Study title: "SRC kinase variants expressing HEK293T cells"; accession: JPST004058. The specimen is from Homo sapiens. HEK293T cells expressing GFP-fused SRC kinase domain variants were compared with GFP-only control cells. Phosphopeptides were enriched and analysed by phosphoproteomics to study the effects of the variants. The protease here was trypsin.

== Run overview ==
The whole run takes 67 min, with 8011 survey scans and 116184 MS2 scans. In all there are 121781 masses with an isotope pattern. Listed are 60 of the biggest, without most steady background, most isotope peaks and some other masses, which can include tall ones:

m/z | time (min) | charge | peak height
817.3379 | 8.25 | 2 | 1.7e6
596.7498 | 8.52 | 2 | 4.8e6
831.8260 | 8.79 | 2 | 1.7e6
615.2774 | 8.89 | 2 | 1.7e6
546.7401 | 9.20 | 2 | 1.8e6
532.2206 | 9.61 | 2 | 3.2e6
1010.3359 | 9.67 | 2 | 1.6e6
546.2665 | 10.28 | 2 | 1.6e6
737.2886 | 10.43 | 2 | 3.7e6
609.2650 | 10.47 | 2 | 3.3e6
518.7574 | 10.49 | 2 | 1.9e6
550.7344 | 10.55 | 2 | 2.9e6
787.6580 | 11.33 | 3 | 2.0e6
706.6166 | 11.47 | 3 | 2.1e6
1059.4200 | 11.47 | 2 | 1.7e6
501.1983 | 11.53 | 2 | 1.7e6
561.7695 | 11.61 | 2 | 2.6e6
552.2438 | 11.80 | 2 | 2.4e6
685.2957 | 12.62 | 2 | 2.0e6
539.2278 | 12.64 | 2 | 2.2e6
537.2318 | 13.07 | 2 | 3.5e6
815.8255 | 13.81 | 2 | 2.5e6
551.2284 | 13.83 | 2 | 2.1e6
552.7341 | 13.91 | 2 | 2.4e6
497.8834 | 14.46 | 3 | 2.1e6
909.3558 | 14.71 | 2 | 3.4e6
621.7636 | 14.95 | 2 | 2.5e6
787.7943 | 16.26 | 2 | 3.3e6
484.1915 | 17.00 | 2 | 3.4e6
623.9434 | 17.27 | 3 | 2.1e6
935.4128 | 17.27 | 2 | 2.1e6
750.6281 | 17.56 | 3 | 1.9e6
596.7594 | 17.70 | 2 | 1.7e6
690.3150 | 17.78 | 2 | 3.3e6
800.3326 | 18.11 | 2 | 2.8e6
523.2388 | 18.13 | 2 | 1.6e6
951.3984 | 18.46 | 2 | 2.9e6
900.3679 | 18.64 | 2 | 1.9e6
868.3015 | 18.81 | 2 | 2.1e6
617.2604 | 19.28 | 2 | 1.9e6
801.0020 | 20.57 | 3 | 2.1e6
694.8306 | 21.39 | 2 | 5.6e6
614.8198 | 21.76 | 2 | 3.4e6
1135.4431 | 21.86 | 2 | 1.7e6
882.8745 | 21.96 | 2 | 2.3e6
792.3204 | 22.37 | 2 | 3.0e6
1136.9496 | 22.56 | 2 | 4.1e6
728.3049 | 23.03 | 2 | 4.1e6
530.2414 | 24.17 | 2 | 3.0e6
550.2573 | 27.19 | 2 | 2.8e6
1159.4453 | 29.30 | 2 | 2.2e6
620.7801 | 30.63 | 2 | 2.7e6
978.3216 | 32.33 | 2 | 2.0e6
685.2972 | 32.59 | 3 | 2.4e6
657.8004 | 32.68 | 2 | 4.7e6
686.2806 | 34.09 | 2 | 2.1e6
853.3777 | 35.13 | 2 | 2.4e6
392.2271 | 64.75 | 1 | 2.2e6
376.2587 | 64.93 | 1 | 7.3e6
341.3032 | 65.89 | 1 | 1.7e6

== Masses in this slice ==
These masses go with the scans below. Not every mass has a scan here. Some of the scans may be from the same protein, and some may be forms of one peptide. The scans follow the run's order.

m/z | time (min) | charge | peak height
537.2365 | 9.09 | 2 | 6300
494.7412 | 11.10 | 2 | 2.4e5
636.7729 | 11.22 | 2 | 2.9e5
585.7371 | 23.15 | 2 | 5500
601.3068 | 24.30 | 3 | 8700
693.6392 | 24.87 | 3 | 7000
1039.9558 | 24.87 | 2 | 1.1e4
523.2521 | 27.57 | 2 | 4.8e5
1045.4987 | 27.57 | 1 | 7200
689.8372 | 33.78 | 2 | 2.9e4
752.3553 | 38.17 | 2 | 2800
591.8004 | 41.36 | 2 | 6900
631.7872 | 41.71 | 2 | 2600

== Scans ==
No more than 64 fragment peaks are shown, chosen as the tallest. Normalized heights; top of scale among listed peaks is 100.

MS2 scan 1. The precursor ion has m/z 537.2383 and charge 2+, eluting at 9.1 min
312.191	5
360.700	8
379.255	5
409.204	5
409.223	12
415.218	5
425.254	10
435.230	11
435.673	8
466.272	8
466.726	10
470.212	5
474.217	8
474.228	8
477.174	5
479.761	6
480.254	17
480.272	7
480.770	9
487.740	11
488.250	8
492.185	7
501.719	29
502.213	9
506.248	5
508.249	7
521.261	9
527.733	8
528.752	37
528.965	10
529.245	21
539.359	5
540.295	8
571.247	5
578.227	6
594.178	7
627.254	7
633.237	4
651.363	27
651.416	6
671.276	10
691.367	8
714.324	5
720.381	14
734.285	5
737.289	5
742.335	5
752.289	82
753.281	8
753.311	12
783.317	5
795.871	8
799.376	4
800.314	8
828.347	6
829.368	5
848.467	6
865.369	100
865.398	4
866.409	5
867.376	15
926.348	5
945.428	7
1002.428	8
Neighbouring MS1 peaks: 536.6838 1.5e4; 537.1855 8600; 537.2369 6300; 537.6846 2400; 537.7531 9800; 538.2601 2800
Assigned peaks: [(477.17, "y3 +SY(+79.97)K"), (578.23, "y4 +T"), (752.29, "y6 +SS"), (865.37, "y7 +I"), (1002.43, "y8 +H"), (501.72, "y8²⁺"), (409.22, "b4"), (734.29, "y6-H2O"), (488.25, "precursor-H3PO4²⁺")]
Peptide matches:
* AHISSTSY(+79.97)K, 99%
From: Storkhead-box protein 2 (STOX2, Q9P2F5)

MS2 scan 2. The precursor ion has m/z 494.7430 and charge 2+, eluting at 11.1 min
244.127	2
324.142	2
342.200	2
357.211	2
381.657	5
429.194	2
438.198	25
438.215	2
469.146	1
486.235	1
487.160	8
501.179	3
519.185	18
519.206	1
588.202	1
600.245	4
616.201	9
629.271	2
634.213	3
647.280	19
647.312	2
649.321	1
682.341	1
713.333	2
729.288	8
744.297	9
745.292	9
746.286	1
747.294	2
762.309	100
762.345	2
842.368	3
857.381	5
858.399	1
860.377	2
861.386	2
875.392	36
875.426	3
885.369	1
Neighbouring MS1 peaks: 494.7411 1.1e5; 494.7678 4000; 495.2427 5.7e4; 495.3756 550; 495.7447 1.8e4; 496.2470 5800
Assigned peaks: [(519.19, "y3 +Y(+79.97)EK"), (647.28, "y4 +K"), (324.14, "y4²⁺"), (762.31, "y5 +D"), (381.66, "y5²⁺"), (875.39, "y6 +I"), (438.20, "y6²⁺"), (342.20, "b3 +IID"), (713.33, "b5 +KY(+79.97)"), (842.37, "b6 +E"), (501.18, "y3-H2O"), (629.27, "y4-H2O"), (744.30, "y5-H2O"), (857.38, "y6-H2O"), (429.19, "y6-H2O²⁺"), (357.21, "internal-IDK"), (487.16, "internal-DKY(+79.97)"), (600.25, "internal-IDKY(+79.97)"), (616.20, "internal-DKY(+79.97)E")]
Peptide matches:
* IIDKY(+79.97)EK, 99%
From: Nucleolar complex protein 3 homolog (NOC3L, Q8WTT2)

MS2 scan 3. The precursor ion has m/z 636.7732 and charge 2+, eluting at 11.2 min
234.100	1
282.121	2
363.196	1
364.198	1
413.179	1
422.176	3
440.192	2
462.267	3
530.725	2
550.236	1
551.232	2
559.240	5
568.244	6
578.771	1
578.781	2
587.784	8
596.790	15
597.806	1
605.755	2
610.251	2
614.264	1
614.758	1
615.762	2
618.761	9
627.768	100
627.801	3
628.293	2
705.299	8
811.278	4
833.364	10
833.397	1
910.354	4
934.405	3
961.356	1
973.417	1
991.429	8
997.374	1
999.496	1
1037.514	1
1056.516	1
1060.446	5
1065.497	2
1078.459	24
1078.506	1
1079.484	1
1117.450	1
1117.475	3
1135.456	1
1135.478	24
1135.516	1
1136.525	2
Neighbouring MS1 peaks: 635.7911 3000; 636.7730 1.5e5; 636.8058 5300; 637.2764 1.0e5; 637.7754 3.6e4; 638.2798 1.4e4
Assigned peaks: [(363.20, "y3 +STR"), (462.27, "y4 +V"), (705.30, "y5 +Y(+79.97)"), (833.36, "y6 +Q"), (934.41, "y7 +T"), (991.43, "y8 +G"), (1078.46, "y9 +S"), (1135.48, "y10 +G"), (282.12, "b3 +HGS"), (440.19, "b5 +GT"), (568.24, "b6 +Q"), (811.28, "b7 +Y(+79.97)"), (910.35, "b8 +V"), (997.37, "b9 +S"), (973.42, "y8-H2O"), (1060.45, "y9-H2O"), (530.73, "y9-H2O²⁺"), (1117.48, "y10-H2O"), (559.24, "y10-H2O²⁺"), (422.18, "b5-H2O"), (550.24, "b6-H2O"), (551.23, "b6-NH3"), (587.78, "precursor-H3PO4²⁺"), (627.77, "precursor-H2O²⁺")]
Peptide matches:
* HGSGTQY(+79.97)VSTR, 99%
From: Protein ARK2N (ARK2N, Q96B23)

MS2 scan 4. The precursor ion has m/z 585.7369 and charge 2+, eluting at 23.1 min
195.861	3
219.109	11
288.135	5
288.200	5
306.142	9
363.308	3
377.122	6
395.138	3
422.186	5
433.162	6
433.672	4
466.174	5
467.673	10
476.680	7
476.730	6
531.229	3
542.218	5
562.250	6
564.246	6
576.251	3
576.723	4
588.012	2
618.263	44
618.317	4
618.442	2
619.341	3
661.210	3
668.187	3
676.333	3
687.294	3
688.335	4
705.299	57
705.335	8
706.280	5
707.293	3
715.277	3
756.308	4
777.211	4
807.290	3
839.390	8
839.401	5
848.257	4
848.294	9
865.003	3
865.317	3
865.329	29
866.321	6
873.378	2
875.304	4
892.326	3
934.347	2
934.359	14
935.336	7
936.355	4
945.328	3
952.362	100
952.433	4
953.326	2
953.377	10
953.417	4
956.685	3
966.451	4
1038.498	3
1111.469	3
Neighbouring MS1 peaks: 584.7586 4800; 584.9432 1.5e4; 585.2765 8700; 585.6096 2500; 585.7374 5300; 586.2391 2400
Assigned peaks: [(288.20, "y2 +IR"), (531.23, "y3 +Y(+79.97)"), (618.26, "y4 +S"), (705.30, "y5 +S"), (865.33, "y6 +C(+57.02)"), (433.16, "y6²⁺"), (952.36, "y7 +S"), (476.68, "y7²⁺"), (219.11, "b2 +AF"), (306.14, "b3 +S"), (466.17, "b4 +C(+57.02)"), (687.29, "y5-H2O"), (848.29, "y6-NH3"), (934.35, "y7-H2O"), (935.34, "y7-NH3"), (467.67, "y7-H2O²⁺"), (288.14, "b3-H2O"), (576.72, "precursor-H2O²⁺"), (395.14, "internal-FSC(+57.02)")]
Peptide matches:
* AFSC(+57.02)SSY(+79.97)IR, 99%
From: Zinc finger protein 791 (ZNF791, Q3KP31) (or a close relative)

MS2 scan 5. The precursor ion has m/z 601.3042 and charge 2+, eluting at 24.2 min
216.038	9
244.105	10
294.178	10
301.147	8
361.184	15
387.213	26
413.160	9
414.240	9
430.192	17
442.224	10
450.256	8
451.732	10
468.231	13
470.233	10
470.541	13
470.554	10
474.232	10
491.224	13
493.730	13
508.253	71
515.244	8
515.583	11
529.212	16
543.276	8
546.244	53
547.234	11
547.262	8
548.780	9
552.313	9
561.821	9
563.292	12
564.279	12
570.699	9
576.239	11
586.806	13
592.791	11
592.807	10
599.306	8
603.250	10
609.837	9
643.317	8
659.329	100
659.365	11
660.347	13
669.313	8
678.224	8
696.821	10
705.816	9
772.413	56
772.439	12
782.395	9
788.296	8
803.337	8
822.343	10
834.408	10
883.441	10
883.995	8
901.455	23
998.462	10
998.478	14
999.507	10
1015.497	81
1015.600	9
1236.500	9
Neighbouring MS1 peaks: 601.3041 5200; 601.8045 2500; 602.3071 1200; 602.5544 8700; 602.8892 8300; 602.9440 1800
Assigned peaks: [(546.24, "y3 +Y(+79.97)KR"), (659.33, "y4 +I"), (772.41, "y5 +L"), (901.46, "y6 +E"), (1015.50, "y7 +N"), (508.25, "y7²⁺"), (301.15, "b3 +SVN"), (430.19, "b4 +E"), (543.28, "b5 +L"), (529.21, "y3-NH3"), (883.44, "y6-H2O"), (442.22, "y6-H2O²⁺"), (998.48, "y7-NH3"), (548.78, "y8-H2O²⁺"), (552.31, "precursor-H3PO4²⁺"), (592.79, "precursor-NH3²⁺")]
Peptide matches:
* SVNELIY(+79.97)KR, 99%
From: Large ribosomal subunit protein uL30 (RPL7, P18124)

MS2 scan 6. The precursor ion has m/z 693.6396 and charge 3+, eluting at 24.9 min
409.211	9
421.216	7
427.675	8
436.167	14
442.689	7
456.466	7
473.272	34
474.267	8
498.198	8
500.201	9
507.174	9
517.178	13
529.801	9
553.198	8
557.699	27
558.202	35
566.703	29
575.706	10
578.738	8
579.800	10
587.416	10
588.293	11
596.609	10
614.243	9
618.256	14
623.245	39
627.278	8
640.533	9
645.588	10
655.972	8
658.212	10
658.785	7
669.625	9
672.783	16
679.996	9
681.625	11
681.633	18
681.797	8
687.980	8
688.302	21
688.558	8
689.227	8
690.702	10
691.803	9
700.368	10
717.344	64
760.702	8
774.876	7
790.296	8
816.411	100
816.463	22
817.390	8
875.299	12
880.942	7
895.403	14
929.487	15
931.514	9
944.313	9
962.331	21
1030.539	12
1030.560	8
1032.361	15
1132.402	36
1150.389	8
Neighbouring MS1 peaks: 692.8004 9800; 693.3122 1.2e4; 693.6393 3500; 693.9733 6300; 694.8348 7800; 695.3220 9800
Assigned peaks: [(473.27, "y4"), (588.29, "y5 +D"), (717.34, "y6 +E"), (816.41, "y7 +V"), (929.49, "y8 +I"), (1030.54, "y9 +T"), (875.30, "b6"), (962.33, "b7 +S"), (575.71, "b9²⁺ +ST"), (681.80, "b11²⁺ +IV"), (944.31, "b7-H2O"), (1132.40, "b9-H2O"), (566.70, "b9-H2O²⁺"), (623.25, "b10-H2O²⁺"), (672.78, "b11-H2O²⁺")]
Peptide matches:
* KLY(+79.97)DDC(+57.02)SSTIVEDPQTK, 99%
From: Estrogen-related receptor gamma (ESRRG, P62508)

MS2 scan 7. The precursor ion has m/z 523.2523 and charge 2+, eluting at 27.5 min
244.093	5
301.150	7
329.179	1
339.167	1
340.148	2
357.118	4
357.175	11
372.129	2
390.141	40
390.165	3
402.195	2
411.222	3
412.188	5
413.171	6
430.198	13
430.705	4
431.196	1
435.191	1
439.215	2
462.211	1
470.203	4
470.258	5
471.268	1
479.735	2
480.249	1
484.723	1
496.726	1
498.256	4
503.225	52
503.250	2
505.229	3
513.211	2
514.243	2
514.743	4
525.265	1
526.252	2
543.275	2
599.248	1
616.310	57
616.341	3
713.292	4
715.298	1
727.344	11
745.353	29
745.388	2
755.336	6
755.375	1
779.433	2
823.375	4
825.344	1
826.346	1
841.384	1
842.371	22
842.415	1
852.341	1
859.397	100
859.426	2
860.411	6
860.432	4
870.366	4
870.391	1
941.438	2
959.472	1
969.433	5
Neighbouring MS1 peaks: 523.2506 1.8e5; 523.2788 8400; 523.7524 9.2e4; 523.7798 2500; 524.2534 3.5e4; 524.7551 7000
Compared with scan 5, the neutral mass is about 156.10 Da lighter. Recurring here: scan 5's b3, b4 and b5. Shifted by that mass: scan 5's y3 to 390.14 (y2 here), y4 to 503.23 (y3 here), y5 to 616.31 (y4 here), y6 to 745.35 (y5 here), y7 to 859.40 (y6 here).
Assigned peaks: [(390.14, "y2 +Y(+79.97)K"), (503.23, "y3 +I"), (616.31, "y4 +L"), (745.35, "y5 +E"), (859.40, "y6 +N"), (479.74, "y7²⁺ +V"), (301.15, "b3 +SVN"), (430.20, "b4 +E"), (543.28, "b5 +L"), (372.13, "y2-H2O"), (727.34, "y5-H2O"), (841.38, "y6-H2O"), (842.37, "y6-NH3"), (941.44, "y7-NH3"), (412.19, "b4-H2O"), (413.17, "b4-NH3"), (525.27, "b5-H2O"), (526.25, "b5-NH3"), (402.20, "a4"), (514.24, "precursor-H2O²⁺"), (514.74, "precursor-NH3²⁺"), (244.09, "internal-NE"), (339.17, "internal-NEL-H2O"), (357.12, "internal-IY(+79.97)"), (357.18, "internal-NEL"), (470.20, "internal-LIY(+79.97)"), (470.26, "internal-NELI"), (599.25, "internal-ELIY(+79.97)")]
Peptide matches:
* SVNELIY(+79.97)K, 99%
From: Large ribosomal subunit protein uL30 (RPL7, P18124)

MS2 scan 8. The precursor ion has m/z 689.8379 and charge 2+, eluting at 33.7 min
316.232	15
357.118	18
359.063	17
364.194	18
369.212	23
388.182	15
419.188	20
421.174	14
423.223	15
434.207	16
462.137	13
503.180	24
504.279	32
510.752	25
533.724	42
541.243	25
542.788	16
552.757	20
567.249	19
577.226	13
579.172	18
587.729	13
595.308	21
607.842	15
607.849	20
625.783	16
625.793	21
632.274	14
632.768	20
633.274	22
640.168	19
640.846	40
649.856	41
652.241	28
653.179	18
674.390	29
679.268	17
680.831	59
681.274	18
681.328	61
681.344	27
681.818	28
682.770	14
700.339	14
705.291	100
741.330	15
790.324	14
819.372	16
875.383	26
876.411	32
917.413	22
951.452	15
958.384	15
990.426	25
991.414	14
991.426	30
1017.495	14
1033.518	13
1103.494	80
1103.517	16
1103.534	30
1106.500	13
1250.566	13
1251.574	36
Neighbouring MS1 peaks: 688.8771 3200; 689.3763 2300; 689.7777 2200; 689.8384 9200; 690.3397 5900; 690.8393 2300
Assigned peaks: [(705.29, "y5"), (875.38, "y7 +GI"), (990.43, "y8 +D"), (1103.49, "y9 +L"), (1250.57, "y10 +F"), (625.79, "y10²⁺"), (504.28, "b4"), (674.39, "b6 +GI"), (917.41, "b7 +Y(+79.97)"), (1103.52, "b9 +VS"), (640.85, "precursor-H3PO4²⁺"), (680.83, "precursor-H2O²⁺"), (681.33, "precursor-NH3²⁺"), (991.43, "y8 M+1")]
Peptide matches:
* KFLDGIY(+79.97)VSEK, 99%
From: Large ribosomal subunit protein uL6 (RPL9, P32969)

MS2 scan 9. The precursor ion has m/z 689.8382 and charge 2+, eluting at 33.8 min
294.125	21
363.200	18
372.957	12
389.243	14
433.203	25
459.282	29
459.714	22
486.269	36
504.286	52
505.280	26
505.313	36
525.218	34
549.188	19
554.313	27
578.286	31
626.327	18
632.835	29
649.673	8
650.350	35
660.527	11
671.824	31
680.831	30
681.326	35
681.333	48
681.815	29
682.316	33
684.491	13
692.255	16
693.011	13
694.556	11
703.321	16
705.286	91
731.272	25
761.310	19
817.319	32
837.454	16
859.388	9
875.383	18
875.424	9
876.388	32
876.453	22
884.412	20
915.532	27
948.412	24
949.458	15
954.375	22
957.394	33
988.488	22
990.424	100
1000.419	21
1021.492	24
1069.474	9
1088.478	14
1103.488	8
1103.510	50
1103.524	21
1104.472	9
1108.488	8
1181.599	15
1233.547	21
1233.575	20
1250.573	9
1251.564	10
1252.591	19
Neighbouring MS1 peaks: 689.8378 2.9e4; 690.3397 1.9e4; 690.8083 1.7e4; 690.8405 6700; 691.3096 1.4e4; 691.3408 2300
Same precursor as scan 8 and at about the same time. The peaks in common include scan 8's b4, b9, y5, y7, y8, y9 and y10.
Assigned peaks: [(705.29, "y5"), (875.38, "y7 +GI"), (990.42, "y8 +D"), (1103.51, "y9 +L"), (1250.57, "y10 +F"), (504.29, "b4"), (1103.52, "b9"), (1233.55, "y10-NH3"), (486.27, "b4-H2O"), (680.83, "precursor-H2O²⁺"), (681.33, "precursor-NH3²⁺"), (681.33, "precursor-H2O²⁺ M+1")]
Peptide matches:
* KFLDGIY(+79.97)VSEK, 99%
From: Large ribosomal subunit protein uL6 (RPL9, P32969)

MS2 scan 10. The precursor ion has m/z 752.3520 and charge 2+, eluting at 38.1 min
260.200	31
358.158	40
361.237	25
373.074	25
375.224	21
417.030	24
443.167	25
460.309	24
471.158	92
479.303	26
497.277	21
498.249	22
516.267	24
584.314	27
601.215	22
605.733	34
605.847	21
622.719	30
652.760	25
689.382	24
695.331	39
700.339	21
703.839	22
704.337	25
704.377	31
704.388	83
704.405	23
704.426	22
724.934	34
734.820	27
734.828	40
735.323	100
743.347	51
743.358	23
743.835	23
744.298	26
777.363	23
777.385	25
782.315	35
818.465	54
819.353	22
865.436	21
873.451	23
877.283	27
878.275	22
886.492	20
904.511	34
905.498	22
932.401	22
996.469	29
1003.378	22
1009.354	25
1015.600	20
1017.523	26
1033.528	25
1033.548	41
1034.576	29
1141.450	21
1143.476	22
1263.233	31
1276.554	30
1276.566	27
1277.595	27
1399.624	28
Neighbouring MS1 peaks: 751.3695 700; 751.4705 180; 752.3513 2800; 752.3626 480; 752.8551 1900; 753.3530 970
Assigned peaks: [(260.20, "y2 +IK"), (460.31, "y4 +VT"), (704.39, "y6 +DE"), (904.51, "y8 +SL"), (1033.55, "y9 +E"), (1276.57, "y10 +Y(+79.97)"), (695.33, "y11²⁺ +I"), (471.16, "b3 +NIY(+79.97)"), (1143.48, "b9"), (886.49, "y8-H2O"), (782.32, "b6-H2O"), (443.17, "a3"), (743.35, "precursor-H2O²⁺"), (743.84, "precursor-NH3²⁺")]
Peptide matches:
* NIY(+79.97)ESLDEVTIK, 99%
From: Ubiquitin carboxyl-terminal hydrolase 34 (USP34, Q70CQ2)

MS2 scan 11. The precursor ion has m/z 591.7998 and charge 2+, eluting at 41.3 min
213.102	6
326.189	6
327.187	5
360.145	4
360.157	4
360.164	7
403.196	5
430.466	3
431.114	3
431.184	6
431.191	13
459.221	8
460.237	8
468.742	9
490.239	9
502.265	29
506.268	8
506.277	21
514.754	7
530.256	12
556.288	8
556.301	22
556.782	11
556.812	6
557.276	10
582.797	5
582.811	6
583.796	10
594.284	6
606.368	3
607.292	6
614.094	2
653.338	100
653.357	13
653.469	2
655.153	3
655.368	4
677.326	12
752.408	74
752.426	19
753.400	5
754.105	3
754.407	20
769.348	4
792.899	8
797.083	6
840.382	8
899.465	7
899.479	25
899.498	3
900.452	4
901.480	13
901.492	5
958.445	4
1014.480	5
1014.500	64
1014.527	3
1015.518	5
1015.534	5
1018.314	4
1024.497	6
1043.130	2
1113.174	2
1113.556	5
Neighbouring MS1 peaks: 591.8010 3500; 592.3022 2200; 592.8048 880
Assigned peaks: [(506.28, "y4"), (653.34, "y5 +F"), (752.41, "y6 +V"), (899.48, "y7 +F"), (1014.50, "y8 +D"), (556.29, "y9²⁺ +P"), (431.19, "b4"), (530.26, "b5 +V"), (677.33, "b6 +F"), (840.38, "b7 +Y"), (403.20, "a4"), (502.27, "a5"), (582.80, "precursor-H2O²⁺"), (360.16, "internal-PDF"), (459.22, "internal-PDFV"), (557.28, "internal-FVFY"), (769.35, "internal-PDFVFY")]
Peptide matches:
* APDFVFYAPR, 99%
From: Moesin (MSN, P26038) (or a close relative)

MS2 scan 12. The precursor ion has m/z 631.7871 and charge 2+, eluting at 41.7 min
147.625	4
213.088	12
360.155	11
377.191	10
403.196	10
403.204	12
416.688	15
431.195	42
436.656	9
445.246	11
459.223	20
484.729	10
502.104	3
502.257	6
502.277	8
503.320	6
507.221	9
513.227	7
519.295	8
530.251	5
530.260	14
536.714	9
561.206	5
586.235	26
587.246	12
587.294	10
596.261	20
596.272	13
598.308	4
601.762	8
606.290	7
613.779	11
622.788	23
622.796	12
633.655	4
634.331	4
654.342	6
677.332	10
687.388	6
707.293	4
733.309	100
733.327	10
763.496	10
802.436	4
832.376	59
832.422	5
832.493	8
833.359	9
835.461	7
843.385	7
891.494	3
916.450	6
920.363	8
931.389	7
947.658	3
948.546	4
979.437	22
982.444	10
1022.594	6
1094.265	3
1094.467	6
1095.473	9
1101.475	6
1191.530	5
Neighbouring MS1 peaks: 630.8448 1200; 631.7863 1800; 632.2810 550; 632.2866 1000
Compared with scan 11, this peptide measures about 79.97 Da heavier. Recurring here: scan 11's b4, b5 and b6. Shifted by that mass: scan 11's b7 to 920.36, y5 to 733.31, y6 to 832.38, y7 to 979.44, y8 to 1094.47.
Assigned peaks: [(586.24, "y4"), (733.31, "y5 +F"), (832.38, "y6 +V"), (416.69, "y6²⁺"), (979.44, "y7 +F"), (1094.47, "y8 +D"), (1191.53, "y9 +P"), (596.26, "y9²⁺"), (431.20, "b4"), (530.26, "b5 +V"), (677.33, "b6 +F"), (920.36, "b7 +Y(+79.97)"), (403.20, "a4"), (622.79, "precursor-H2O²⁺"), (213.09, "internal-PD"), (360.16, "internal-PDF"), (459.22, "internal-PDFV"), (606.29, "internal-PDFVF")]
Peptide matches:
* APDFVFY(+79.97)APR, 99%
From: Moesin (MSN, P26038) (or a close relative)

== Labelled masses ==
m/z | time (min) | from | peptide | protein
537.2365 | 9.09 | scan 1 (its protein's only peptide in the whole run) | AHISSTSY(+79.97)K | STOX2 (rests on one peptide)
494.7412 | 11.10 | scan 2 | IIDKY(+79.97)EK | NOC3L
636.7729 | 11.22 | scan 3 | HGSGTQY(+79.97)VSTR | ARK2N
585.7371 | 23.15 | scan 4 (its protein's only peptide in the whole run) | AFSC(+57.02)SSY(+79.97)IR | ZNF791 (or a close relative) (rests on one peptide)
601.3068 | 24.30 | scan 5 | SVNELIY(+79.97)KR | RPL7
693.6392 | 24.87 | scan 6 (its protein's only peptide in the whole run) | KLY(+79.97)DDC(+57.02)SSTIVEDPQTK | ESRRG (rests on one peptide)
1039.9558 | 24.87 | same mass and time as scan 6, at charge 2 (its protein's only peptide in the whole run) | KLY(+79.97)DDC(+57.02)SSTIVEDPQTK | ESRRG (rests on one peptide)
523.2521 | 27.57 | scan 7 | SVNELIY(+79.97)K | RPL7
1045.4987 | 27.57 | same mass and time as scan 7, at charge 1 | SVNELIY(+79.97)K | RPL7
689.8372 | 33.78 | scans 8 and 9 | KFLDGIY(+79.97)VSEK | RPL9
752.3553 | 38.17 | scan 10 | NIY(+79.97)ESLDEVTIK | USP34
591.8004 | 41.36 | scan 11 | APDFVFYAPR | MSN (or a close relative)
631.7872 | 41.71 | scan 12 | APDFVFY(+79.97)APR | MSN (or a close relative)

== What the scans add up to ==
- Scans 5 and 7: 2 peptides of Large ribosomal subunit protein uL30 (RPL7, P18124). These scans cover residues 149-157 of its 248 residues.